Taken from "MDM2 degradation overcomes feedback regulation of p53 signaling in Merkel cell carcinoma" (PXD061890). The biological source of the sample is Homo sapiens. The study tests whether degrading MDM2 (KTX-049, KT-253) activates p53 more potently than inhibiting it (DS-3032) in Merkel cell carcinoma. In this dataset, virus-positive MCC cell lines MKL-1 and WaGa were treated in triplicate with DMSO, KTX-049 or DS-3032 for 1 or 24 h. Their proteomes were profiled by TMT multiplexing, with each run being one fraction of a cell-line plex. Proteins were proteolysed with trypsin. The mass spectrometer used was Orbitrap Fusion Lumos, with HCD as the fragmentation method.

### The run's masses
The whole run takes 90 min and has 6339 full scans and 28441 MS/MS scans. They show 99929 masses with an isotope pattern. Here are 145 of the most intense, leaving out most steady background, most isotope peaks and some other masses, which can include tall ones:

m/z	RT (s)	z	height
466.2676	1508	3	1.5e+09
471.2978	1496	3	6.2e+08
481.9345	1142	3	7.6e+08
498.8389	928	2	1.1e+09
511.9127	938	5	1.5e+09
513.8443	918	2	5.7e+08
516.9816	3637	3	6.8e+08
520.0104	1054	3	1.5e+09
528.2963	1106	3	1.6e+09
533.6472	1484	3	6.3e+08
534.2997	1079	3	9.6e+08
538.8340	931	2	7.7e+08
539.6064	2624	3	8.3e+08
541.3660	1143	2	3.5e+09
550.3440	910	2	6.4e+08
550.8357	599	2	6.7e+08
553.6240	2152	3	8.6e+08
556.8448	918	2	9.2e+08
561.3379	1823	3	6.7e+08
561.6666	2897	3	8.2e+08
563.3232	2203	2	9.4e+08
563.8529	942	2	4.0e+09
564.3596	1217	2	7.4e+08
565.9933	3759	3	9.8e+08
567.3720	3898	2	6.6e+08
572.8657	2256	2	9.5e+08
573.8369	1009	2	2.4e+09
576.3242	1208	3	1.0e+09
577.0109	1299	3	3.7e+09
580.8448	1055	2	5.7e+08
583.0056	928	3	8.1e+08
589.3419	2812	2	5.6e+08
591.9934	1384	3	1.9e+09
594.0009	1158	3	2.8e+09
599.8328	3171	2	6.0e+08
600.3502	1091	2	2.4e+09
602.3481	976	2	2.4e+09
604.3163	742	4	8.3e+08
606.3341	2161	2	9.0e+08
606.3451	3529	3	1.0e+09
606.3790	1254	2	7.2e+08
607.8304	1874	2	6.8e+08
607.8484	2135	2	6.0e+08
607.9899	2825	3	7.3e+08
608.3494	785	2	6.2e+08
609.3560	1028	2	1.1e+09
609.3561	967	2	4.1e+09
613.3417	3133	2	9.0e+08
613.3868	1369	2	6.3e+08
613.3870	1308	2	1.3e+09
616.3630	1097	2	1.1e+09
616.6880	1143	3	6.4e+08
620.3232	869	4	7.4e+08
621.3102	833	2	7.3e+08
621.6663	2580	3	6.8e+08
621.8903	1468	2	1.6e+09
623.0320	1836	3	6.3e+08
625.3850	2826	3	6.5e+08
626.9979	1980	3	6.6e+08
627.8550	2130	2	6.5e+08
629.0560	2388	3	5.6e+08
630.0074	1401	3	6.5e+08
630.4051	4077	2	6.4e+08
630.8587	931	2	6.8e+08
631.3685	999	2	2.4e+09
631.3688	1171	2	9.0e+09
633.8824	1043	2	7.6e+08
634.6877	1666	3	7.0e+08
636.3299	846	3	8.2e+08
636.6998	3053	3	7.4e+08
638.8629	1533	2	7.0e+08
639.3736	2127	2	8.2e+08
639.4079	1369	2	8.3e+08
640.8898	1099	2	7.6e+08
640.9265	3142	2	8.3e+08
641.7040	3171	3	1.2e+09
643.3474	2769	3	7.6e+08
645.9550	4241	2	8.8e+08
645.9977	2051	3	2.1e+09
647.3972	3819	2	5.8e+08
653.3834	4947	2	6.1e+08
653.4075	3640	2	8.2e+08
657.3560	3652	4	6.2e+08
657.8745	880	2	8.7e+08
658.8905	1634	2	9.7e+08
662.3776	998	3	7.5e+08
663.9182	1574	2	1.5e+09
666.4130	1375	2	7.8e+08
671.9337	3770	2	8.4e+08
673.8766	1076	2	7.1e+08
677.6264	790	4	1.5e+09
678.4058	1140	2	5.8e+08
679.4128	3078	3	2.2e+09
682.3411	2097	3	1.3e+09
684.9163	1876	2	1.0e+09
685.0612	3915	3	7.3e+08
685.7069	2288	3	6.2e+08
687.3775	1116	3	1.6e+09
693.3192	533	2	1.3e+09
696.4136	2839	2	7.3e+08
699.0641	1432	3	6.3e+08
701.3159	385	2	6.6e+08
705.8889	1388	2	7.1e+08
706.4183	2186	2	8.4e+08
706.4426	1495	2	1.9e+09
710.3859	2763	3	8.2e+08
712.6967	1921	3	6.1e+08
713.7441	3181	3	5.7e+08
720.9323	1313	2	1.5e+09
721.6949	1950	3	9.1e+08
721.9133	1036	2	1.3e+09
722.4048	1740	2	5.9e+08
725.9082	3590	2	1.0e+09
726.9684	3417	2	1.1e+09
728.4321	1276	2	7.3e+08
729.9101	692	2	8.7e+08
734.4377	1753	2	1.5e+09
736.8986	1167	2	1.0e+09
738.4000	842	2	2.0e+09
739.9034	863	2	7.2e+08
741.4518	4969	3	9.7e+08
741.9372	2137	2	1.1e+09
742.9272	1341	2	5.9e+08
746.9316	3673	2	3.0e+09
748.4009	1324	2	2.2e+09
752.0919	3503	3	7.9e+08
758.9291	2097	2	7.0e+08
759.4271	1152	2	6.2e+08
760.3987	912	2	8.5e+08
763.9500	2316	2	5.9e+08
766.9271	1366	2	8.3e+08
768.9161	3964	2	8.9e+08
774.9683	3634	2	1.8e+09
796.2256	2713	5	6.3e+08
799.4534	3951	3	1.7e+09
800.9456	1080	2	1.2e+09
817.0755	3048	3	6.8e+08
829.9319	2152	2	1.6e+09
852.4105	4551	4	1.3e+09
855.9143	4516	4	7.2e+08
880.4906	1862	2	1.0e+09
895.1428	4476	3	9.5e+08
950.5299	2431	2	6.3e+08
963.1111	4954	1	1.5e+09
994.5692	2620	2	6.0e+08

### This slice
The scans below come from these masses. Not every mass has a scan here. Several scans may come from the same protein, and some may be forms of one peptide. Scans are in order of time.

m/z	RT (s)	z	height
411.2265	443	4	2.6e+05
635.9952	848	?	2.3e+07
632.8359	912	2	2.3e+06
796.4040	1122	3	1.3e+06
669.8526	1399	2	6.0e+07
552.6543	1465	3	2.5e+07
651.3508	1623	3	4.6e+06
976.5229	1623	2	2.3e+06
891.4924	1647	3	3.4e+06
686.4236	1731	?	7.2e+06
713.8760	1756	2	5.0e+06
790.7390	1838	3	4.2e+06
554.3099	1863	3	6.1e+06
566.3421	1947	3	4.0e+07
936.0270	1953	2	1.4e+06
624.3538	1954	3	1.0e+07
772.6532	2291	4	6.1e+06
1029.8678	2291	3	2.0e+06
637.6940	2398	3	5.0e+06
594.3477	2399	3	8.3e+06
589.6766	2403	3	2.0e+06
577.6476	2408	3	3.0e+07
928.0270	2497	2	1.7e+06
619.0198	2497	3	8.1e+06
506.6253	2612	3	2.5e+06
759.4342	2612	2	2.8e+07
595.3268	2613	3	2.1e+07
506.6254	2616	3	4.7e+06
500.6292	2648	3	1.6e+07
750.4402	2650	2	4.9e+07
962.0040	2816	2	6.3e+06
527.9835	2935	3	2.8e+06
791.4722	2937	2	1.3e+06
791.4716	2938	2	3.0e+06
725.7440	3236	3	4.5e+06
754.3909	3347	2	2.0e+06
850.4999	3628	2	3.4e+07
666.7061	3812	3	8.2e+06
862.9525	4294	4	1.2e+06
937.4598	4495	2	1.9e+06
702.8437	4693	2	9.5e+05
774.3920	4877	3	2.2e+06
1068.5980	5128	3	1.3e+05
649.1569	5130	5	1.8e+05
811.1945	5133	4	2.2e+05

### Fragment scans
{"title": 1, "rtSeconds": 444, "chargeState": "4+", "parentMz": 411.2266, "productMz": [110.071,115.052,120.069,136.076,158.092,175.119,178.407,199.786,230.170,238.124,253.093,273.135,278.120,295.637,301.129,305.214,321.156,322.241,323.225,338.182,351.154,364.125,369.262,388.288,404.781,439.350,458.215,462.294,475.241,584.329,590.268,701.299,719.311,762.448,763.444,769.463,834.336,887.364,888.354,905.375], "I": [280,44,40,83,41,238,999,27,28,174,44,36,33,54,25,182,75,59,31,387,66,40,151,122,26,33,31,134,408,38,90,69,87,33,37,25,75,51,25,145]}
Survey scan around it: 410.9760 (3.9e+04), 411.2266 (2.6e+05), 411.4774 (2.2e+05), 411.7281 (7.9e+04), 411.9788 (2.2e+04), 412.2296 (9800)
What each peak is: 110.071 = immonium H, 136.076 = immonium Y, 158.092 = y_1-NH3, 175.119 = y_1, 238.124 = y_3^2+, 253.093 = int(DH), 273.135 = int(HY-CO), 295.637 = y_4^2+, 301.129 = int(HY), 305.214 = intact tag, 321.156 = y_2-NH3, 338.182 = y_2, 351.154 = y_5-H2O^2+, 369.262 = b_1^2+, 404.781 = b_2^2+, 458.215 = y_3-NH3, 462.294 = b_3^2+, 475.241 = y_3, 584.329 = b_5^2+, 590.268 = y_4, 701.299 = y_5-H2O, 719.311 = y_5, 834.336 = y_6, 887.364 = y_7-H2O, 888.354 = y_7-NH3, 905.375 = y_7
Top candidate: (+304.21)-K(+304.21)ADEDHYR
Match confidence: confident, 99%
Protein: Tumor protein p73 (TP73, O15350)

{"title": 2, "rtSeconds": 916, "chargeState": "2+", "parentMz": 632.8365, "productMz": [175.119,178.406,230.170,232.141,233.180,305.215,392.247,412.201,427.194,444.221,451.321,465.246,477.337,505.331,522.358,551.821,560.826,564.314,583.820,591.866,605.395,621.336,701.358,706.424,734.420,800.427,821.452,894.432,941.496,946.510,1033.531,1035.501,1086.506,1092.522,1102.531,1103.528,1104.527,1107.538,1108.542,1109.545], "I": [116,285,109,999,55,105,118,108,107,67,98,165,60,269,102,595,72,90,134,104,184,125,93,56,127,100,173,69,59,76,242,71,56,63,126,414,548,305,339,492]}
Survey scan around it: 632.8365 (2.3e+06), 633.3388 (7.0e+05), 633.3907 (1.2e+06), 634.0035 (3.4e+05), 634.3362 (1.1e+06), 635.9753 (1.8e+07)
What each peak is: 175.119 = y_1, 232.141 = y_2, 305.215 = intact tag, 427.194 = y_4-NH3, 444.221 = y_4, 465.246 = b_1, 564.314 = b_2, 621.336 = b_3, 701.358 = y_7, 706.424 = a_4, 734.420 = b_4, 800.427 = y_8, 821.452 = b_5, 1033.531 = b_7
Top candidate: (+304.21)-C(+57.02)VGLSPDGR
Match confidence: confident, 99%
Protein: Periodic tryptophan protein 2 homolog (PWP2, Q15269)

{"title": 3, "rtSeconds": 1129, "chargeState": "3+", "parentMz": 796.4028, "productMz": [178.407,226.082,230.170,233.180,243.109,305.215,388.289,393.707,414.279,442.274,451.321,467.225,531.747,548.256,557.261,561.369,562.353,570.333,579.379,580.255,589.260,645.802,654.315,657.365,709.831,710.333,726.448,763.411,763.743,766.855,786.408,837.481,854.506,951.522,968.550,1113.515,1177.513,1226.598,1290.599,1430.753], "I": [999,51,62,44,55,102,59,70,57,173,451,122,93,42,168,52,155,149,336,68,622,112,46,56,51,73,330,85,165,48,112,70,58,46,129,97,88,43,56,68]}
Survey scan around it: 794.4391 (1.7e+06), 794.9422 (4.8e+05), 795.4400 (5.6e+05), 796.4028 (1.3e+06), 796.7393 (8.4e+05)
What each peak is: 243.109 = int(QN), 305.215 = intact tag, 393.707 = b_4^2+, 414.279 = a_1, 442.274 = b_1, 451.321 = y_1, 467.225 = b_5^2+, 531.747 = b_6^2+, 561.369 = y_2-H2O, 562.353 = y_2-NH3, 570.333 = b_2, 579.379 = y_2, 580.255 = b_7-H2O^2+, 589.260 = b_7^2+, 645.802 = b_8^2+, 657.365 = b_3, 709.831 = b_9^2+, 710.333 = b_9^2+ 13C, 726.448 = y_3, 766.855 = b_10^2+, 786.408 = b_4, 837.481 = y_4-NH3, 854.506 = y_4, 951.522 = y_5-NH3, 968.550 = y_5, 1113.515 = b_7-CH4SO, 1177.513 = b_7, 1226.598 = b_8-CH4SO, 1290.599 = b_8
Top candidate: (+304.21)-HQSEM(+15.99)EDLQNQFQK(+304.21) via the M+1 peak
Match confidence: confident, 99%
Protein: Pericentrin (PCNT, O95613)

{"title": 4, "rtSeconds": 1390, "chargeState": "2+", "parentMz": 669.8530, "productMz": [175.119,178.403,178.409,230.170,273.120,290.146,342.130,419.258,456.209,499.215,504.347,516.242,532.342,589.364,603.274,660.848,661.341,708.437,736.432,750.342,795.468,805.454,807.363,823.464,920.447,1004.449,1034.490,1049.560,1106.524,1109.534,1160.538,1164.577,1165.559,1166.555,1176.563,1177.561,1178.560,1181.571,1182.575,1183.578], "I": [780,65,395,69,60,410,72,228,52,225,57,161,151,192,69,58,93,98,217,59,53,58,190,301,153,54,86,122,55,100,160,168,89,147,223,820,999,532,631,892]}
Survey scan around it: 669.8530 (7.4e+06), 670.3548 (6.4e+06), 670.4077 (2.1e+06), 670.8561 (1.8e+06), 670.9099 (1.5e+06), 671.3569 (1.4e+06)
What each peak is: 175.119 = y_1, 273.120 = y_2-NH3, 290.146 = y_2, 342.130 = int(PED), 419.258 = b_1, 499.215 = y_4-NH3, 504.347 = a_2, 516.242 = y_4, 532.342 = b_2, 589.364 = b_3, 603.274 = y_5, 660.848 = parent-H2O^2+, 661.341 = parent-NH3^2+, 708.437 = a_4, 736.432 = b_4, 750.342 = y_6, 795.468 = a_5, 805.454 = b_5-H2O, 807.363 = y_7, 823.464 = b_5, 920.447 = y_8, 1049.560 = b_7, 1164.577 = b_8
Top candidate: (+304.21)-NLGFSPEDR
Match confidence: confident, 99%
Protein: Bifunctional 3'-phosphoadenosine 5'-phosphosulfate synthase 1 (PAPSS1, O43252)

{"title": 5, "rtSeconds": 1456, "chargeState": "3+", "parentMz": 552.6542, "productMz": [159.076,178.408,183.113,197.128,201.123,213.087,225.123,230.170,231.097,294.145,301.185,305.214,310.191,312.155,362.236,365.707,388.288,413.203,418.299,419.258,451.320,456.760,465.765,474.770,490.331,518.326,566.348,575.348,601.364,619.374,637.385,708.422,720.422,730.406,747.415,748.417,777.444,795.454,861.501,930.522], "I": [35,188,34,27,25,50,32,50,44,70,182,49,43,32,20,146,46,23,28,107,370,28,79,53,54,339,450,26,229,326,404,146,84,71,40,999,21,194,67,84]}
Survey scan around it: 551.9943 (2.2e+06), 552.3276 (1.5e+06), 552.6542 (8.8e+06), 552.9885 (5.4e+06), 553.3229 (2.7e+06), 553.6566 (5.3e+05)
What each peak is: 159.076 = int(SA), 183.113 = int(VT-H2O), 201.123 = int(VT), 213.087 = int(TE-H2O), 231.097 = int(TE), 305.214 = intact tag, 310.191 = y_3-H2O^2+, 362.236 = b_1, 419.258 = b_2, 451.320 = y_1, 490.331 = a_3, 518.326 = b_3, 566.348 = y_2, 601.364 = b_4-H2O, 619.374 = b_4, 637.385 = y_3, 708.422 = y_4, 720.422 = a_5, 730.406 = b_5-H2O, 748.417 = b_5, 777.444 = y_5-H2O, 795.454 = y_5, 861.501 = b_6, 930.522 = b_7-H2O
Top candidate: (+304.21)-GGVTEISAADK(+304.21)
Match confidence: confident, 99%
Protein: Xaa-Pro aminopeptidase 1 (XPNPEP1, Q9NQW7)

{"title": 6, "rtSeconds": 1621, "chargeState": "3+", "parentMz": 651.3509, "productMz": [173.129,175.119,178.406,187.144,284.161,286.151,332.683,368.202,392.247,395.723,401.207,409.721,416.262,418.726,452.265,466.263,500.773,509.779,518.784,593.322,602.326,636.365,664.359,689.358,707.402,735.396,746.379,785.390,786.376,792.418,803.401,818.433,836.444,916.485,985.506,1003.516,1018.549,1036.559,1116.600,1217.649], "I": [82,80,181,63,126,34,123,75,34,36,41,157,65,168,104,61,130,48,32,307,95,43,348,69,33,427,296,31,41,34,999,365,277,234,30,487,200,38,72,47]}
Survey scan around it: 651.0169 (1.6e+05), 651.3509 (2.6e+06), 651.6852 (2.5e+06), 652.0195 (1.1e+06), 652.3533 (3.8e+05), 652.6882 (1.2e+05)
What each peak is: 175.119 = y_1, 286.151 = y_2-NH3, 392.247 = b_1, 416.262 = y_3, 593.322 = b_3, 602.326 = y_5, 636.365 = a_4, 664.359 = b_4, 689.358 = y_6, 707.402 = a_5, 735.396 = b_5, 746.379 = y_7, 785.390 = y_8-H2O, 786.376 = y_8-NH3, 803.401 = y_8, 818.433 = b_6-H2O, 836.444 = b_6, 916.485 = y_9, 985.506 = y_10-H2O, 1003.516 = y_10, 1018.549 = b_8-H2O, 1036.559 = b_8, 1116.600 = y_11, 1217.649 = y_12
Top candidate: (+304.21)-SSNAATISIGGSGELQR
Match confidence: confident, 99%
Protein: Tumor protein p73 (TP73, O15350)

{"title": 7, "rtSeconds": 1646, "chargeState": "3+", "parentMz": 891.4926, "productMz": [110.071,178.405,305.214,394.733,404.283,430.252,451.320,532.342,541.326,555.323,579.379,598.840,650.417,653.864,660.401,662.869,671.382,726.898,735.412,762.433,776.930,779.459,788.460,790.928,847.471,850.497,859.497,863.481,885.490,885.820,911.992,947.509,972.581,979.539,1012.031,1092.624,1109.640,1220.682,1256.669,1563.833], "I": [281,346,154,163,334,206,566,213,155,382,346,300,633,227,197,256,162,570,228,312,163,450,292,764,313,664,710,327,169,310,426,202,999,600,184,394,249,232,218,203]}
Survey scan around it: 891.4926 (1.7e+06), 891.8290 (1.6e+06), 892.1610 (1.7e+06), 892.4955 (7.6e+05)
What each peak is: 110.071 = immonium H, 305.214 = intact tag, 404.283 = b_1, 451.320 = y_1, 532.342 = b_2, 555.323 = b_7^2+, 579.379 = y_2, 598.840 = b_8^2+, 650.417 = y_3, 653.864 = b_9-H2O^2+, 660.401 = b_3, 662.869 = b_9^2+, 726.898 = b_10^2+, 762.433 = y_4-NH3, 779.459 = y_4, 788.460 = b_4, 790.928 = b_11^2+, 847.471 = b_12^2+, 850.497 = y_5, 859.497 = b_5, 885.490 = parent-H2O^3+, 885.820 = parent-NH3^3+, 911.992 = b_13^2+, 947.509 = b_14^2+, 972.581 = b_6, 979.539 = y_6, 1012.031 = b_15^2+, 1092.624 = y_7, 1109.640 = b_7, 1220.682 = y_8, 1563.833 = y_11
Top candidate: (+304.21)-VQQQALHSQQQLEAEAQK(+304.21)
Match confidence: confident, 99%
Protein: Pericentrin (PCNT, O95613)

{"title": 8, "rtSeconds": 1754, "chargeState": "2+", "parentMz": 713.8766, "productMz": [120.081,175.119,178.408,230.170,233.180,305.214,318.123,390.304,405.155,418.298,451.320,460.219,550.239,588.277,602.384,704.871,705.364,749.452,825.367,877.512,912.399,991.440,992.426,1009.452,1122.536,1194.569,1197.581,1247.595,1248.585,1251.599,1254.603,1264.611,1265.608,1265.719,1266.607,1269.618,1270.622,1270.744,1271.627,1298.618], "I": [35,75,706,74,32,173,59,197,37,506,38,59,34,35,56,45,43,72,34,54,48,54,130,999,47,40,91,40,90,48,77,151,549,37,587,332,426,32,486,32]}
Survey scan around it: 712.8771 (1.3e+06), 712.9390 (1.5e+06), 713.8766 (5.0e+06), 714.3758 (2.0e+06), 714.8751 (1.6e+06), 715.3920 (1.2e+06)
What each peak is: 120.081 = immonium F, 175.119 = y_1, 305.214 = intact tag, 318.123 = y_2-NH3, 390.304 = a_1, 405.155 = y_3-NH3, 418.298 = b_1, 460.219 = int(PSFQ), 550.239 = y_4, 588.277 = int(PSFQQ), 602.384 = b_3, 704.871 = parent-H2O^2+, 705.364 = parent-NH3^2+, 749.452 = b_4, 825.367 = y_6, 877.512 = b_5, 912.399 = y_7, 991.440 = y_8-H2O, 992.426 = y_8-NH3, 1009.452 = y_8
Top candidate: (+304.21)-LPSFQQSC(+57.02)R
Match confidence: confident, 99%
Protein: Conserved oligomeric Golgi complex subunit 8 (COG8, Q96MW5)

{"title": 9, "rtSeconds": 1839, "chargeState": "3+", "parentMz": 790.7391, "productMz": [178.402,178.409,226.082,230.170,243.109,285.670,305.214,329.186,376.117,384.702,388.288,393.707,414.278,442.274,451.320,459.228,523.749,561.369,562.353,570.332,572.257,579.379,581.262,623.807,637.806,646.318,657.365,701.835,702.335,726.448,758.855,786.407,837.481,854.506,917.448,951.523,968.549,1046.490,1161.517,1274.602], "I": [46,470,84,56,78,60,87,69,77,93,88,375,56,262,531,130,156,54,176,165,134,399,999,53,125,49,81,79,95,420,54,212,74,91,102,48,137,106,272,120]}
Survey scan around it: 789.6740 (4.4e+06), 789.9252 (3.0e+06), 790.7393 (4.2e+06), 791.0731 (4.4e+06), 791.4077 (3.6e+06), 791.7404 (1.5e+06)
What each peak is: 243.109 = int(QN), 285.670 = b_2^2+, 305.214 = intact tag, 329.186 = b_3^2+, 376.117 = int(MED), 384.702 = b_4-H2O^2+, 393.707 = b_4^2+, 414.278 = a_1, 442.274 = b_1, 451.320 = y_1, 459.228 = b_5^2+, 523.749 = b_6^2+, 561.369 = y_2-H2O, 562.353 = y_2-NH3, 570.332 = b_2, 572.257 = b_7-H2O^2+, 579.379 = y_2, 581.262 = b_7^2+, 637.806 = b_8^2+, 657.365 = b_3, 701.835 = b_9^2+, 702.335 = b_9^2+ 13C, 726.448 = y_3, 758.855 = b_10^2+, 786.407 = b_4, 837.481 = y_4-NH3, 854.506 = y_4, 917.448 = b_5, 951.523 = y_5-NH3, 968.549 = y_5, 1046.490 = b_6, 1161.517 = b_7, 1274.602 = b_8
Top candidate: (+304.21)-HQSEMEDLQNQFQK(+304.21)
Match confidence: confident, 99%
Protein: Pericentrin (PCNT, O95613)

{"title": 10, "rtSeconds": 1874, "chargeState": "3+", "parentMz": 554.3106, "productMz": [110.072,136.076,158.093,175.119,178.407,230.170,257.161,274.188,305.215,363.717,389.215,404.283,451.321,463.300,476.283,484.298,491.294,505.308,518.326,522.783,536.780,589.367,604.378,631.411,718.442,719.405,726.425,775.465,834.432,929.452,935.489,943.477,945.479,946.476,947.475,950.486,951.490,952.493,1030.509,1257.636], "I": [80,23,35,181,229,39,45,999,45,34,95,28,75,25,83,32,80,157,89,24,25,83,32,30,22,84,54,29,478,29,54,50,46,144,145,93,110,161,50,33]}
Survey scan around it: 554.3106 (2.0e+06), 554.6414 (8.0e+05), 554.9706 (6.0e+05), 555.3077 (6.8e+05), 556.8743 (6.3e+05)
What each peak is: 110.072 = immonium H, 158.093 = y_1-NH3, 175.119 = y_1, 305.215 = intact tag, 363.717 = y_6^2+, 404.283 = b_1, 476.283 = y_4, 518.326 = b_2, 536.780 = b_7^2+, 589.367 = y_5, 631.411 = b_3, 718.442 = b_4, 726.425 = y_6, 775.465 = b_5, 935.489 = b_6, 943.477 = y_8, 1030.509 = y_9, 1257.636 = y_11
Top candidate: (+304.21)-VNLSGC(+57.02)HLTSLR
Match confidence: confident, 99%
Protein: F-box/LRR-repeat protein 18 (FBXL18, Q96ME1)

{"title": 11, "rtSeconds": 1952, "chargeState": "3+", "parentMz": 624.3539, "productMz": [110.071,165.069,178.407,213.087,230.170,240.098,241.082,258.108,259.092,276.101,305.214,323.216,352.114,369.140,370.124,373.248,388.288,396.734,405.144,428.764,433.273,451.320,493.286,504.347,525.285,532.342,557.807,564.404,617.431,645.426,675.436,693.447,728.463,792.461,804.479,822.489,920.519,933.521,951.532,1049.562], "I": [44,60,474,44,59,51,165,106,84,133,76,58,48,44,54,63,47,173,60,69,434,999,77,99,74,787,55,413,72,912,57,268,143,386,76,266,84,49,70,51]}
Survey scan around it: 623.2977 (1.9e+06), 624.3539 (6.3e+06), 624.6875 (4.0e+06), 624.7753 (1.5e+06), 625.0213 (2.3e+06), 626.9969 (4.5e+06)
What each peak is: 240.098 = int(QE-H2O), 241.082 = int(EE-H2O), 258.108 = int(QE), 259.092 = int(EE), 276.101 = int(M(+15.99)Q), 305.214 = intact tag, 405.144 = int(M(+15.99)QE), 433.273 = b_1, 451.320 = y_1, 504.347 = a_2, 532.342 = b_2, 564.404 = y_2, 617.431 = a_3, 645.426 = b_3, 675.436 = y_3-H2O, 693.447 = y_3, 728.463 = b_4-CH4SO, 792.461 = b_4, 804.479 = y_4-H2O, 822.489 = y_4, 920.519 = b_5, 933.521 = y_5-H2O, 951.532 = y_5, 1049.562 = b_6
Top candidate: (+304.21)-QVLM(+15.99)QEEEIK(+304.21)
Match confidence: confident, 99%
Protein: Pericentrin (PCNT, O95613)

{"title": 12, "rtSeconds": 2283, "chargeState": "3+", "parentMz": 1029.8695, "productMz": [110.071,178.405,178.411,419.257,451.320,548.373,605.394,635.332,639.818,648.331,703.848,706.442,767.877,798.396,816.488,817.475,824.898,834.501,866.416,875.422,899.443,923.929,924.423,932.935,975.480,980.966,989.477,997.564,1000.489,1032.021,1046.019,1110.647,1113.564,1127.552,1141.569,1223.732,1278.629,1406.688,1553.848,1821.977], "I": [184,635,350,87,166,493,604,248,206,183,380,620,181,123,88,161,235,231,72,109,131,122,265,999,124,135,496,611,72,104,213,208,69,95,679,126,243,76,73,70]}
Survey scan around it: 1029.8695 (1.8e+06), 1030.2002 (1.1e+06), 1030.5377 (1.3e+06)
What each peak is: 110.071 = immonium H, 419.257 = b_1, 451.320 = y_1, 548.373 = y_2, 605.394 = y_3, 635.332 = b_3, 639.818 = b_8^2+, 703.848 = b_9^2+, 706.442 = y_4, 767.877 = b_10^2+, 798.396 = b_4, 816.488 = y_5-H2O, 817.475 = y_5-NH3, 824.898 = b_11^2+, 834.501 = y_5, 866.416 = b_12-H2O^2+, 875.422 = b_12^2+, 899.443 = b_5, 923.929 = b_13-H2O^2+, 924.423 = b_13-NH3^2+, 932.935 = b_13^2+, 980.966 = b_14-NH3^2+, 989.477 = b_14^2+, 997.564 = y_6, 1046.019 = b_15^2+, 1110.647 = y_7, 1127.552 = b_16^2+, 1141.569 = b_7, 1223.732 = y_8, 1278.629 = b_8, 1406.688 = b_9, 1553.848 = y_11
Top candidate: (+304.21)-NTDYTELHQQNTDLIYQTGPK(+304.21)
Match confidence: confident, 99%
Protein: Golgin subfamily A member 5 (GOLGA5, Q8TBA6)

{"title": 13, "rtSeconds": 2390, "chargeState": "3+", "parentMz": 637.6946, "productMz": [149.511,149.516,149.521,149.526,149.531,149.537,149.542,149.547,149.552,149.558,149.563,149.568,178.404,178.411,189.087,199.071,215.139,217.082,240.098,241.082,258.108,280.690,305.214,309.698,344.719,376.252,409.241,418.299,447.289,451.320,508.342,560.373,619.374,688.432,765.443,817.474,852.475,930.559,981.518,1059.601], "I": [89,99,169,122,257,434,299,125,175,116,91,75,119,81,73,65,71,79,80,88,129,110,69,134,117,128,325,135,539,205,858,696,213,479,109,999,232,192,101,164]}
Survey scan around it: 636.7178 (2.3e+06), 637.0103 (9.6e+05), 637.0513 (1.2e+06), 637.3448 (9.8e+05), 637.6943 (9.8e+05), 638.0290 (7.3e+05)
What each peak is: 189.087 = int(ES-CO), 199.071 = int(ES-H2O), 217.082 = int(ES), 240.098 = int(QE-H2O), 258.108 = int(QE), 305.214 = intact tag, 376.252 = b_1, 447.289 = b_2, 451.320 = y_1, 508.342 = y_2, 560.373 = b_3, 619.374 = y_3-NH3, 688.432 = b_4, 765.443 = y_4, 817.474 = b_5, 852.475 = y_5, 930.559 = b_6, 981.518 = y_6, 1059.601 = b_7
Top candidate: (+304.21)-AALQELESEQGK(+304.21)
Match confidence: confident, 99%
Protein: Pericentrin (PCNT, O95613)

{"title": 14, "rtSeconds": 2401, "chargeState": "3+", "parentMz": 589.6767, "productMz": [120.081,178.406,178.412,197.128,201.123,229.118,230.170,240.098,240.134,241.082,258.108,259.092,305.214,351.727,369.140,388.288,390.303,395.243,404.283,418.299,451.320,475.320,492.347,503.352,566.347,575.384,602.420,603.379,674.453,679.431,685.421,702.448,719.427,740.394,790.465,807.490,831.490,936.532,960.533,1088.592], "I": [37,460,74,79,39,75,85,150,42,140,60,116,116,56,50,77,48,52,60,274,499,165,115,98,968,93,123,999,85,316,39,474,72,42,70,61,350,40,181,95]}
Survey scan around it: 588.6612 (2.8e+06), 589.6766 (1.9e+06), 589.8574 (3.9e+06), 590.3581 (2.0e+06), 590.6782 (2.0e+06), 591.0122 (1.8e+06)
What each peak is: 201.123 = int(VE-CO), 229.118 = int(VE), 240.098 = int(EQ-H2O), 241.082 = int(EE-H2O), 258.108 = int(EQ), 259.092 = int(EE), 305.214 = intact tag, 390.303 = a_1, 395.243 = y_4-H2O^2+, 418.299 = b_1, 451.320 = y_1, 475.320 = b_2, 566.347 = y_2, 575.384 = a_3, 603.379 = b_3, 674.453 = a_4, 679.431 = y_3, 685.421 = b_4-NH3, 702.448 = b_4, 790.465 = y_4-NH3, 807.490 = y_4, 831.490 = b_5, 936.532 = y_5, 960.533 = b_6, 1088.592 = b_7
Top candidate: (+304.21)-IGQVEEQIDK(+304.21)
Match confidence: confident, 99%
Protein: Reticulon-3 (RTN3, O95197)

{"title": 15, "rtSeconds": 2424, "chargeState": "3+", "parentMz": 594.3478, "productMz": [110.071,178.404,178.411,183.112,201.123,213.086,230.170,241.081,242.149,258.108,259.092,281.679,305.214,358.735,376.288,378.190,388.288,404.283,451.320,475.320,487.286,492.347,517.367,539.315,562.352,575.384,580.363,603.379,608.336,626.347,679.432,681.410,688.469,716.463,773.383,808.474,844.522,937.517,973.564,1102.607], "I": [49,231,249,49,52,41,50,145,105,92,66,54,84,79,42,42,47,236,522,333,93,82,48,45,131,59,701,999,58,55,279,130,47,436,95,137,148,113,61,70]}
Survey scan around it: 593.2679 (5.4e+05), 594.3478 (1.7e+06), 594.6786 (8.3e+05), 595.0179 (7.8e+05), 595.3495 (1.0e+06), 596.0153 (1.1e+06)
What each peak is: 241.081 = int(EE-H2O), 242.149 = int(QL), 258.108 = int(QE), 259.092 = int(EE), 281.679 = y_2-H2O^2+, 305.214 = intact tag, 376.288 = a_1, 404.283 = b_1, 451.320 = y_1, 475.320 = b_2, 562.352 = y_2-H2O, 575.384 = a_3, 580.363 = y_2, 603.379 = b_3, 679.432 = y_3, 688.469 = a_4, 716.463 = b_4, 808.474 = y_4, 844.522 = b_5, 937.517 = y_5, 973.564 = b_6, 1102.607 = b_7
Top candidate: (+304.21)-VAQLQEEVEK(+304.21)
Match confidence: confident, 99%
Protein: Pericentrin (PCNT, O95613)

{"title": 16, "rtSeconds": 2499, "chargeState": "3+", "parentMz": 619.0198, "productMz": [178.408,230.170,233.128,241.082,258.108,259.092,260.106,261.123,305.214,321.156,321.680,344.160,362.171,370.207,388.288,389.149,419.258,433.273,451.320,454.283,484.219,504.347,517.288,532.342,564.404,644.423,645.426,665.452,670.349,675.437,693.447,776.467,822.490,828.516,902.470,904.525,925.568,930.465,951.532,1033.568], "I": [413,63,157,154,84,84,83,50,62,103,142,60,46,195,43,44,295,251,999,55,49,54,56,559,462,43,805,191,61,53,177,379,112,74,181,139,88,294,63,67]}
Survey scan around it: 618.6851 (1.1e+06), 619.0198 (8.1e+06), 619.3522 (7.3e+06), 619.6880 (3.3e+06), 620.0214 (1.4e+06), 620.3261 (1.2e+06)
Relative to scan 11, this peptide measures about 16.00 Da lighter. Shared peaks include scan 11's b_1, b_2, b_3, y_1, y_2, y_3, y_4 and y_5. Moved by the same mass: scan 11's b_4 to 776.467, b_5 to 904.525, b_6 to 1033.568.
What each peak is: 241.082 = int(EE-H2O), 258.108 = int(QE), 259.092 = int(EE), 260.106 = int(MQ), 305.214 = intact tag, 389.149 = int(MQE), 433.273 = b_1, 451.320 = y_1, 504.347 = a_2, 532.342 = b_2, 564.404 = y_2, 645.426 = b_3, 675.437 = y_3-H2O, 693.447 = y_3, 776.467 = b_4, 822.490 = y_4, 904.525 = b_5, 951.532 = y_5, 1033.568 = b_6
Top candidate: (+304.21)-QVLMQEEEIK(+304.21)
Match confidence: confident, 99%
Protein: Pericentrin (PCNT, O95613)

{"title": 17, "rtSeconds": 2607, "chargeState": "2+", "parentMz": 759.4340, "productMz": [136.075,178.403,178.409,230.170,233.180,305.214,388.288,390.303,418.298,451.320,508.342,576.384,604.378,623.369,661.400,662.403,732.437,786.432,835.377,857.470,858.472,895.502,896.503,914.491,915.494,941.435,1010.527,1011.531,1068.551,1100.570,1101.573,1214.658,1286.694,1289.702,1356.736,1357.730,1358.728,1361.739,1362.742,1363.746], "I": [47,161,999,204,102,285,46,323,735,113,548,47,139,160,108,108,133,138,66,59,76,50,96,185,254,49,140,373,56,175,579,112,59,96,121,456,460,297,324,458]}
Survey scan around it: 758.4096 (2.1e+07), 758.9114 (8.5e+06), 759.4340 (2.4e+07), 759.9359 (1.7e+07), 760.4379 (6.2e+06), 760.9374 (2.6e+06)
What each peak is: 136.075 = immonium Y, 305.214 = intact tag, 390.303 = a_1, 418.298 = b_1, 451.320 = y_1, 508.342 = y_2, 576.384 = a_2, 604.378 = b_2, 623.369 = y_3, 661.400 = b_3, 732.437 = b_4, 786.432 = y_4, 857.470 = y_5, 895.502 = b_5, 914.491 = y_6, 1010.527 = b_6, 1100.570 = y_7
Top candidate: (+304.21)-IWGAYDGK(+304.21)
Match confidence: confident, 99%
Protein: WD repeat-containing protein 5 (WDR5, P61964) (or a close relative)

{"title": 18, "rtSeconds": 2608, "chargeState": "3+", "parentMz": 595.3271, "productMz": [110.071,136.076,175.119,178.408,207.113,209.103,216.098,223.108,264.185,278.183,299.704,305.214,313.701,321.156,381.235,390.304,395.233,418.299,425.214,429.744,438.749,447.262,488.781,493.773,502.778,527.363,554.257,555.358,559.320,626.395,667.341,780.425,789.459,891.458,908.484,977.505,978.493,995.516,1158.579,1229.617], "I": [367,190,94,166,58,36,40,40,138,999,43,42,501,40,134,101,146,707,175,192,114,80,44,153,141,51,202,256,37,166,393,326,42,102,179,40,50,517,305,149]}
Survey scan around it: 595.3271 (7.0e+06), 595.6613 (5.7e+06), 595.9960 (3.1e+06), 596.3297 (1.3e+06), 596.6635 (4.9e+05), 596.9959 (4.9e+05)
What each peak is: 110.071 = immonium H, 136.076 = immonium Y, 175.119 = y_1, 209.103 = int(HA), 216.098 = int(SQ), 278.183 = b_2^2+, 305.214 = intact tag, 313.701 = b_3^2+, 321.156 = y_2-NH3, 390.304 = a_1, 395.233 = b_4^2+, 418.299 = b_1, 425.214 = y_3, 429.744 = b_5-H2O^2+, 438.749 = b_5^2+, 493.773 = b_6-H2O^2+, 502.778 = b_6^2+, 527.363 = a_2, 554.257 = y_4, 555.358 = b_2, 559.320 = b_7^2+, 626.395 = b_3, 667.341 = y_5, 780.425 = y_6, 789.459 = b_4, 891.458 = y_7-NH3, 908.484 = y_7, 977.505 = y_8-H2O, 978.493 = y_8-NH3, 995.516 = y_8, 1158.579 = y_9, 1229.617 = y_10
Top candidate: (+304.21)-IHAYSQLLESYR
Match confidence: confident, 99%
Protein: 26S proteasome non-ATPase regulatory subunit 6 (PSMD6, Q15008)

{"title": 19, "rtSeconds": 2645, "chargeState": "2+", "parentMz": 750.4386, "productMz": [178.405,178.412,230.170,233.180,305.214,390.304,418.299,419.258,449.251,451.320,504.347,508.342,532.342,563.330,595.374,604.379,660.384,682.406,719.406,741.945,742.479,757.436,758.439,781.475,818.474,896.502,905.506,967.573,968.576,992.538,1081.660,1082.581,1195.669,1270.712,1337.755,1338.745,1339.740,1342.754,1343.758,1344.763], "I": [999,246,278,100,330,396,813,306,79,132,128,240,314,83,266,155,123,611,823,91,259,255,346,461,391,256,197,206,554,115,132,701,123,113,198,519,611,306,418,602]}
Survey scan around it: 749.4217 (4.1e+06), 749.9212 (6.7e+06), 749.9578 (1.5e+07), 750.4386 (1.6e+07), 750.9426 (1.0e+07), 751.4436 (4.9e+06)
What each peak is: 305.214 = intact tag, 390.304 = a_1, 418.299 = b_1, 451.320 = y_1, 508.342 = y_2, 595.374 = y_3, 604.379 = b_2, 682.406 = y_4, 719.406 = b_3, 781.475 = y_5, 818.474 = b_4, 896.502 = y_6, 905.506 = b_5, 992.538 = b_6, 1082.581 = y_7
Top candidate: (+304.21)-IWDVSSGK(+304.21)
Match confidence: confident, 99%
Protein: WD repeat-containing protein 5 (WDR5, P61964)

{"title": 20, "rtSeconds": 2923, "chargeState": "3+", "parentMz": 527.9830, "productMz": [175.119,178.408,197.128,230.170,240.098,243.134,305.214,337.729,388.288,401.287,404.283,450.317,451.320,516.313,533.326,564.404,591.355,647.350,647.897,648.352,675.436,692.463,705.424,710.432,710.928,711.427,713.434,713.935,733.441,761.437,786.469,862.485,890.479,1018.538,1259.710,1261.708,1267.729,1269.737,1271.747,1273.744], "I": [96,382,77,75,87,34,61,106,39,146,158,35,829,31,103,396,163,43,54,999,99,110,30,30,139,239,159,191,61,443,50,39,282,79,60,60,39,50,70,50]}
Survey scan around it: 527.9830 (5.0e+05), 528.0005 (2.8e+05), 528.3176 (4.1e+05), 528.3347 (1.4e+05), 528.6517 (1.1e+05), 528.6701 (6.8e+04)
What each peak is: 243.134 = int(LE), 305.214 = intact tag, 404.283 = b_1, 451.320 = y_1, 533.326 = b_2, 564.404 = y_2, 648.352 = b_3, 675.436 = y_3-NH3, 692.463 = y_3, 733.441 = a_4, 761.437 = b_4, 862.485 = a_5, 890.479 = b_5, 1018.538 = b_6
Top candidate: (+304.21)-VEDLEQLK(+304.21)
Match confidence: confident, 99%
Protein: Pericentrin (PCNT, O95613)

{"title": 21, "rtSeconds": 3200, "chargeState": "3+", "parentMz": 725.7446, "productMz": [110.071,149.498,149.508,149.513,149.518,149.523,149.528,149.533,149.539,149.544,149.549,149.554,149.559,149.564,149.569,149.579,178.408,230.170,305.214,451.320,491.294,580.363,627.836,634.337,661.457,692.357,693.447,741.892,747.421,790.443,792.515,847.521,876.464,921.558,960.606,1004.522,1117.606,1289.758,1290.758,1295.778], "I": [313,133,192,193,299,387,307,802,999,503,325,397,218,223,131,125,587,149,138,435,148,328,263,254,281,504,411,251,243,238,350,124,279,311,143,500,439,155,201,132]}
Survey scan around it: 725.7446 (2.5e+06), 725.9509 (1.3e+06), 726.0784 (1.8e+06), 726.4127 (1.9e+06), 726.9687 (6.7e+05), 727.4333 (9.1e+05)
What each peak is: 110.071 = immonium H, 305.214 = intact tag, 451.320 = y_1, 580.363 = y_2, 627.836 = b_8^2+, 634.337 = b_3, 692.357 = b_9^2+, 693.447 = y_3, 741.892 = b_10^2+, 747.421 = b_4, 792.515 = y_4, 876.464 = b_5, 921.558 = y_5, 1004.522 = b_6, 1117.606 = b_7
Top candidate: (+304.21)-AEEIEQLHEVIEK(+304.21)
Match confidence: confident, 99%
Protein: Pericentrin (PCNT, O95613)

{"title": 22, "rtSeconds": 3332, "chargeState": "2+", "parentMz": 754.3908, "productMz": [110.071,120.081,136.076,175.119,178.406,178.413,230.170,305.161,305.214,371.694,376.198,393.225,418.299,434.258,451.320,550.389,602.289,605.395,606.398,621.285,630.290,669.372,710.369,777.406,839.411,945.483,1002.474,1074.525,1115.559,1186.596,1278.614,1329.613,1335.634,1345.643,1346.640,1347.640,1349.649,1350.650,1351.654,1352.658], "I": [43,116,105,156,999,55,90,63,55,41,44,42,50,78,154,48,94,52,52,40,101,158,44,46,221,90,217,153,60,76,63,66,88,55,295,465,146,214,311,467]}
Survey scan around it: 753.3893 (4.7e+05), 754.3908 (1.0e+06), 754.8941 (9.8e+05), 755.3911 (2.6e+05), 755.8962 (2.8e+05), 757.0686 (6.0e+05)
What each peak is: 120.081 = immonium F, 136.076 = immonium Y, 175.119 = y_1, 305.161 = y_2-NH3, 305.214 = intact tag, 376.198 = y_3-NH3, 393.225 = y_3, 434.258 = b_1, 669.372 = y_5, 710.369 = b_3, 839.411 = b_4, 945.483 = y_7, 1002.474 = b_5, 1074.525 = y_8, 1115.559 = b_6, 1186.596 = b_7
Top candidate: (+304.21)-EEFEYIAFR
Match confidence: confident, 99%
Protein: Endoplasmic reticulum junction formation protein lunapark (LNPK, Q9C0E8)

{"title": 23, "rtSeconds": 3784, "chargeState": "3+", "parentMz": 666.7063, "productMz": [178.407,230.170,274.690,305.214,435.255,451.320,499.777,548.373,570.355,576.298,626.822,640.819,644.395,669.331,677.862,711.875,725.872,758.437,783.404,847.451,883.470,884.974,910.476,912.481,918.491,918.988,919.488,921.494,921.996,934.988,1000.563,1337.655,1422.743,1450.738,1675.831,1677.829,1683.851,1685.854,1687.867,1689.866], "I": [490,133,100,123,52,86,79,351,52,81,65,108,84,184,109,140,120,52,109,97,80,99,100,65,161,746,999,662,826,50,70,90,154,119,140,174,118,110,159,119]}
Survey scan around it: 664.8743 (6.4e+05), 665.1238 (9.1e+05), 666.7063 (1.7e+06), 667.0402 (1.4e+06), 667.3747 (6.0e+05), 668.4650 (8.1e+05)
What each peak is: 274.690 = y_2^2+, 305.214 = intact tag, 435.255 = y_5^2+, 451.320 = y_1, 499.777 = y_6^2+, 548.373 = y_2, 644.395 = b_3, 677.862 = y_9^2+, 758.437 = b_4, 1000.563 = b_6, 1337.655 = b_9, 1422.743 = a_10, 1450.738 = b_10
Top candidate: (+304.21)-PLENLEEEGLPK(+304.21) with a sodium ion in place of a proton (+21.982 Da) (unlocalised)
Match confidence: probable, 90%
Protein: 26S proteasome non-ATPase regulatory subunit 6 (PSMD6, Q15008)

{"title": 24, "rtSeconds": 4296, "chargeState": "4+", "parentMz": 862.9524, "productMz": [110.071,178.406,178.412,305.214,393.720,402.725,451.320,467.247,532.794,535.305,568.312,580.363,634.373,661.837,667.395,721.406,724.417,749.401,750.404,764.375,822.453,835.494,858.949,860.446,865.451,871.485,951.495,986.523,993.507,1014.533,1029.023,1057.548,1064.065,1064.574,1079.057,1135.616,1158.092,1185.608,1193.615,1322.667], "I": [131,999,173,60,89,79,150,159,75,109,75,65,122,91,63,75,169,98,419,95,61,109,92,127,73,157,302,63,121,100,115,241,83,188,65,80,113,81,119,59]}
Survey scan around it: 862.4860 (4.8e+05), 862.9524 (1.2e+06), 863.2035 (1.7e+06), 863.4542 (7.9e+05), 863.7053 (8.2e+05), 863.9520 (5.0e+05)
What each peak is: 110.071 = immonium H, 305.214 = intact tag, 451.320 = y_1, 535.305 = b_2, 580.363 = y_2, 634.373 = b_3, 661.837 = y_9^2+, 667.395 = y_3, 721.406 = b_4, 724.417 = y_4, 822.453 = b_5, 860.446 = y_13^2+, 865.451 = b_14^2+, 871.485 = y_5, 951.495 = b_6, 993.507 = y_15^2+, 1014.533 = b_17^2+, 1029.023 = y_16^2+, 1057.548 = y_7, 1064.065 = b_18^2+, 1064.574 = b_7, 1135.616 = b_8, 1185.608 = y_8, 1322.667 = y_9
Top candidate: (+304.21)-TEVSTELAGTVAHELQGVHQGEFGSEK(+304.21)
Match confidence: confident, 99%
Protein: Pericentrin (PCNT, O95613)

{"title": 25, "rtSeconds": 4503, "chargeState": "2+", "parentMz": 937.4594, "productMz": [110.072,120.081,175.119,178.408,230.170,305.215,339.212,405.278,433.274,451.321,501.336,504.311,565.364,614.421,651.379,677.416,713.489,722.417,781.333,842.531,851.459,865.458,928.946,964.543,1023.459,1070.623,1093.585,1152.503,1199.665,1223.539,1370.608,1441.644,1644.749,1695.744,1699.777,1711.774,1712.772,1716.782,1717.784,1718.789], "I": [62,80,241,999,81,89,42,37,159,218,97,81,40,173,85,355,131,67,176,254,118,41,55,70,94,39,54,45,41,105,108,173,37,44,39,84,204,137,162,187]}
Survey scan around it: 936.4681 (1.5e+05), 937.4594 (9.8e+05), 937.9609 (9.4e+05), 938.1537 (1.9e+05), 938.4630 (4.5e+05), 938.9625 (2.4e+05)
What each peak is: 120.081 = immonium F, 175.119 = y_1, 305.215 = intact tag, 405.278 = a_1, 433.274 = b_1, 504.311 = b_2, 651.379 = b_3, 722.417 = b_4, 781.333 = y_6, 851.459 = b_5, 928.946 = parent-NH3^2+, 964.543 = b_6, 1023.459 = y_8, 1093.585 = b_7, 1152.503 = y_9, 1223.539 = y_10, 1370.608 = y_11, 1441.644 = y_12
Top candidate: (+304.21)-QAFAELESC(+57.02)LMDR
Match confidence: confident, 99%
Protein: Spermatogenesis-associated serine-rich protein 2 (SPATS2, Q86XZ4)

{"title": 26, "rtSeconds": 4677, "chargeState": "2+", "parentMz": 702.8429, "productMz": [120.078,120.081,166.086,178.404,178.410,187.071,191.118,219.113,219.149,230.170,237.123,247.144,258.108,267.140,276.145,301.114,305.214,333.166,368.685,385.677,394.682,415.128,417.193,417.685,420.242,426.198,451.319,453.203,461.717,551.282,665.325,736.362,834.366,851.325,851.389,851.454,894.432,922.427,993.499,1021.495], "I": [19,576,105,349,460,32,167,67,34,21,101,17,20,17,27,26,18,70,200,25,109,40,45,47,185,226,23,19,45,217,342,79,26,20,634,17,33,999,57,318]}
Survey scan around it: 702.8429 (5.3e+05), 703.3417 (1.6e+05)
What each peak is: 120.081 = immonium F, 166.086 = y_1, 187.071 = int(AD), 219.113 = y_2-H2O, 219.149 = int(VF-CO), 237.123 = y_2, 247.144 = int(VF), 258.108 = int(ADA), 301.114 = int(NAD), 305.214 = intact tag, 420.242 = b_1, 551.282 = b_2, 665.325 = b_3, 736.362 = b_4, 834.366 = b_5-NH3, 851.389 = b_5, 894.432 = a_6, 922.427 = b_6, 993.499 = a_7, 1021.495 = b_7
Top candidate: (+304.21)-DMNADAVFAF
Match confidence: confident, 99%
Protein: Bifunctional 3'-phosphoadenosine 5'-phosphosulfate synthase 1 (PAPSS1, O43252)

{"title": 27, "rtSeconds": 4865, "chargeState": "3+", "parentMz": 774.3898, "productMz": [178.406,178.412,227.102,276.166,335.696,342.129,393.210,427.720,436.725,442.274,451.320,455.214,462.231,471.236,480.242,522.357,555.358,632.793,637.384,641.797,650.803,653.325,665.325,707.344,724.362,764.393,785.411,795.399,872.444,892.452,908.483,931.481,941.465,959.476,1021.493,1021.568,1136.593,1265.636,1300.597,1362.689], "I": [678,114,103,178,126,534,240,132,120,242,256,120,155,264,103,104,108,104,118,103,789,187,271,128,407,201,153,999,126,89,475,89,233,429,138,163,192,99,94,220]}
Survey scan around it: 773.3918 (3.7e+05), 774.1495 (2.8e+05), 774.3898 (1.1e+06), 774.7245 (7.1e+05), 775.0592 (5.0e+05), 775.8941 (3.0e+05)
What each peak is: 227.102 = int(PE), 276.166 = y_2, 335.696 = b_3^2+, 342.129 = int(PED), 393.210 = b_4^2+, 427.720 = b_5-H2O^2+, 436.725 = b_5^2+, 442.274 = b_1, 455.214 = int(PEDL), 471.236 = b_6-H2O^2+, 480.242 = b_6^2+, 555.358 = b_2, 641.797 = b_9-H2O^2+, 650.803 = b_9^2+, 653.325 = y_5, 707.344 = b_10^2+, 724.362 = y_6, 785.411 = b_4, 795.399 = y_7, 872.444 = b_5, 908.483 = y_8, 931.481 = a_6, 941.465 = b_6-H2O, 959.476 = b_6, 1021.568 = y_9, 1136.593 = y_10, 1265.636 = y_11, 1300.597 = b_9, 1362.689 = y_12
Top candidate: (+304.21)-HIDDSSPEDLIAAFTETR
Match confidence: confident, 99%
Protein: Reticulon-3 (RTN3, O95197)

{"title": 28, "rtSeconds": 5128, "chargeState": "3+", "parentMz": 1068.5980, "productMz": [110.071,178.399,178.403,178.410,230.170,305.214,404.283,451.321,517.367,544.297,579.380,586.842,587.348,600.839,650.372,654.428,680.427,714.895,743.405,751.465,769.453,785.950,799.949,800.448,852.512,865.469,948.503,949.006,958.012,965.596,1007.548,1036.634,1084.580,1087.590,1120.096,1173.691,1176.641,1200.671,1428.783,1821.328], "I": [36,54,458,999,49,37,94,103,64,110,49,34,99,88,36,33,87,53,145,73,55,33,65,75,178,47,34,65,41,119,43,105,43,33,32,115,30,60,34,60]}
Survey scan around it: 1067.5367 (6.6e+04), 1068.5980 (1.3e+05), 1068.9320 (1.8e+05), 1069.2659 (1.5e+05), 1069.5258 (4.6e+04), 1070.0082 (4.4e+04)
What each peak is: 110.071 = immonium H, 305.214 = intact tag, 404.283 = b_1, 451.321 = y_1, 517.367 = b_2, 544.297 = b_7^2+, 579.380 = y_2, 587.348 = y_8^2+, 600.839 = b_8^2+, 650.372 = b_9^2+, 654.428 = b_3, 680.427 = y_3, 714.895 = b_10^2+, 743.405 = b_11^2+, 751.465 = y_4, 769.453 = b_4, 799.949 = b_12^2+, 800.448 = b_12^2+ 13C, 852.512 = y_5, 865.469 = b_13^2+, 965.596 = y_6, 1036.634 = y_7, 1084.580 = b_17^2+, 1087.590 = b_7, 1120.096 = b_18^2+, 1173.691 = y_8, 1176.641 = b_19^2+, 1200.671 = b_8, 1428.783 = b_10
Top candidate: (+304.21)-VIHDNFGIVEGLMTTVHAITATQK(+304.21)
Match confidence: confident, 99%
Protein: Glyceraldehyde-3-phosphate dehydrogenase (GAPDH, P04406)

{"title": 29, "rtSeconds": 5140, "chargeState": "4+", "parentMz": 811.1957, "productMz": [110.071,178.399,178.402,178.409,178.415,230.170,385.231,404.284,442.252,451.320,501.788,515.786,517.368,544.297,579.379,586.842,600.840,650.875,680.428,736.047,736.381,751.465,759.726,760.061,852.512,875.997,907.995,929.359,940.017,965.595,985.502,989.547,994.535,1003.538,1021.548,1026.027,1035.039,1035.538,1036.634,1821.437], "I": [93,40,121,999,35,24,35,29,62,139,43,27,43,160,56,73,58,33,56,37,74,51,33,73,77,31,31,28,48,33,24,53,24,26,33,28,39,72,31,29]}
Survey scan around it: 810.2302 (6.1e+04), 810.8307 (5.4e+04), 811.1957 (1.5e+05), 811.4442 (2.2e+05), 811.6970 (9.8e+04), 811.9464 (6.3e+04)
Against scan 28, the neutral mass is about 37.98 Da heavier. Shared peaks include that scan's b_8^2+, y_1, y_2, y_3, y_4, y_5, y_6 and y_7.
What each peak is: 110.071 = immonium H, 385.231 = b_4^2+, 404.284 = b_1, 442.252 = b_5^2+, 451.320 = y_1, 515.786 = b_6^2+, 517.368 = b_2, 544.297 = b_7^2+, 579.379 = y_2, 600.840 = b_8^2+, 680.428 = y_3, 736.047 = b_17^3+, 736.381 = b_17^3+ 13C, 751.465 = y_4, 759.726 = b_18^3+, 760.061 = b_18^3+ 13C, 852.512 = y_5, 965.595 = y_6, 985.502 = b_15^2+, 989.547 = y_16-CH4SO^2+, 1021.548 = y_16^2+, 1026.027 = b_16-H2O^2+, 1035.039 = b_16^2+, 1035.538 = b_16^2+ 13C, 1036.634 = y_7
Top candidate: (+304.21)-VIHDNFGIVEGLM(+15.99)TTVHAITATQK(+304.21) plus a sodium ion in place of a proton (+21.982 Da), site not determined
Match confidence: probable, 90%
Protein: Glyceraldehyde-3-phosphate dehydrogenase (GAPDH, P04406)

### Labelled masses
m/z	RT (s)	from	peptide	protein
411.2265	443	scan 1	(+304.21)-K(+304.21)ADEDHYR	TP73
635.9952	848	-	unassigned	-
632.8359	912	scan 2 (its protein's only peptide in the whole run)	(+304.21)-C(+57.02)VGLSPDGR	PWP2 (rests on one peptide)
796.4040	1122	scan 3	(+304.21)-HQSEM(+15.99)EDLQNQFQK(+304.21) via the M+1 peak	PCNT
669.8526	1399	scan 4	(+304.21)-NLGFSPEDR	PAPSS1
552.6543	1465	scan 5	(+304.21)-GGVTEISAADK(+304.21)	XPNPEP1
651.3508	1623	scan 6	(+304.21)-SSNAATISIGGSGELQR	TP73
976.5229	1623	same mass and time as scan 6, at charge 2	(+304.21)-SSNAATISIGGSGELQR	TP73
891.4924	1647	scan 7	(+304.21)-VQQQALHSQQQLEAEAQK(+304.21)	PCNT
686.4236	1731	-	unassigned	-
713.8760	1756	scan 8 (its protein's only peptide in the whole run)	(+304.21)-LPSFQQSC(+57.02)R	COG8 (rests on one peptide)
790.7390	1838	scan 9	(+304.21)-HQSEMEDLQNQFQK(+304.21)	PCNT
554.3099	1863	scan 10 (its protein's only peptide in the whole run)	(+304.21)-VNLSGC(+57.02)HLTSLR	FBXL18 (rests on one peptide)
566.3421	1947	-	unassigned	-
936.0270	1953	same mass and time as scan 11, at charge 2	(+304.21)-QVLM(+15.99)QEEEIK(+304.21)	PCNT
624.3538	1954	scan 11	(+304.21)-QVLM(+15.99)QEEEIK(+304.21)	PCNT
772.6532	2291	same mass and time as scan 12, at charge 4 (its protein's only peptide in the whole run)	(+304.21)-NTDYTELHQQNTDLIYQTGPK(+304.21)	GOLGA5 (rests on one peptide)
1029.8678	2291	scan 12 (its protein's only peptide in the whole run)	(+304.21)-NTDYTELHQQNTDLIYQTGPK(+304.21)	GOLGA5 (rests on one peptide)
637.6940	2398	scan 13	(+304.21)-AALQELESEQGK(+304.21)	PCNT
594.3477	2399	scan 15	(+304.21)-VAQLQEEVEK(+304.21)	PCNT
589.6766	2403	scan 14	(+304.21)-IGQVEEQIDK(+304.21)	RTN3
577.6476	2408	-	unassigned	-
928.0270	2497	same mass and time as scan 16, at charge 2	(+304.21)-QVLMQEEEIK(+304.21)	PCNT
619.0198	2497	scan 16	(+304.21)-QVLMQEEEIK(+304.21)	PCNT
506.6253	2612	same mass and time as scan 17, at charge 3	(+304.21)-IWGAYDGK(+304.21)	WDR5 (or a close relative)
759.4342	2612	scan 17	(+304.21)-IWGAYDGK(+304.21)	WDR5 (or a close relative)
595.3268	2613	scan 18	(+304.21)-IHAYSQLLESYR	PSMD6
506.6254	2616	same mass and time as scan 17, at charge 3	(+304.21)-IWGAYDGK(+304.21)	WDR5 (or a close relative)
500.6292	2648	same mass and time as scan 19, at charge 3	(+304.21)-IWDVSSGK(+304.21)	WDR5
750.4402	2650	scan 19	(+304.21)-IWDVSSGK(+304.21)	WDR5
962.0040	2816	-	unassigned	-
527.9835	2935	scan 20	(+304.21)-VEDLEQLK(+304.21)	PCNT
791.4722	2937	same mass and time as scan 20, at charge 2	(+304.21)-VEDLEQLK(+304.21)	PCNT
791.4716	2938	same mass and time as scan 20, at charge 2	(+304.21)-VEDLEQLK(+304.21)	PCNT
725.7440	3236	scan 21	(+304.21)-AEEIEQLHEVIEK(+304.21)	PCNT
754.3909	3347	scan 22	(+304.21)-EEFEYIAFR	LNPK
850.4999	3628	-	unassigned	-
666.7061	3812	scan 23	(+304.21)-PLENLEEEGLPK(+304.21) with a sodium ion in place of a proton (+21.982 Da) (unlocalised)	PSMD6
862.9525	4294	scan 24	(+304.21)-TEVSTELAGTVAHELQGVHQGEFGSEK(+304.21)	PCNT
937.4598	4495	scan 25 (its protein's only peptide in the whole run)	(+304.21)-QAFAELESC(+57.02)LMDR	SPATS2 (rests on one peptide)
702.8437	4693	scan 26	(+304.21)-DMNADAVFAF	PAPSS1
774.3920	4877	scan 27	(+304.21)-HIDDSSPEDLIAAFTETR	RTN3
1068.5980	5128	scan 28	(+304.21)-VIHDNFGIVEGLMTTVHAITATQK(+304.21)	GAPDH
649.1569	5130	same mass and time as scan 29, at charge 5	(+304.21)-VIHDNFGIVEGLM(+15.99)TTVHAITATQK(+304.21) plus a sodium ion in place of a proton (+21.982 Da), site not determined	GAPDH
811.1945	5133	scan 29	(+304.21)-VIHDNFGIVEGLM(+15.99)TTVHAITATQK(+304.21) with a sodium ion in place of a proton (+21.982 Da); the site is not settled	GAPDH

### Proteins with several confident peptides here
- Scans 1 and 6: 2 peptides of Tumor protein p73 (TP73, O15350). These scans cover residues 303-310 and 563-579 of its 636 residues.
- Scans 3, 7, 9, 11, 13, 15, 16, 20, 21 and 24: 8 peptides of Pericentrin (PCNT, O95613). These scans cover residues 369-382, 498-505, 1036-1062, 1556-1565, 1578-1587, 1736-1748, 2650-2661 and 2811-2828 of its 3336 residues.
- Scans 4 and 26: 2 peptides of Bifunctional 3'-phosphoadenosine 5'-phosphosulfate synthase 1 (PAPSS1, O43252). These scans cover residues 98-106 and 409-418 of its 624 residues.
- Scans 14 and 27: 2 peptides of Reticulon-3 (RTN3, O95197). These scans cover residues 173-182 and 645-662 of its 1032 residues.
- Scans 17 and 19: 2 peptides of WD repeat-containing protein 5 (WDR5, P61964). These scans cover residues 71-78 and 113-120 of its 334 residues. 1 of the peptides could also come from a close relative.
- Scans 18 and 23: 2 peptides of 26S proteasome non-ATPase regulatory subunit 6 (PSMD6, Q15008). These scans cover residues 2-13 and 301-312 of its 389 residues.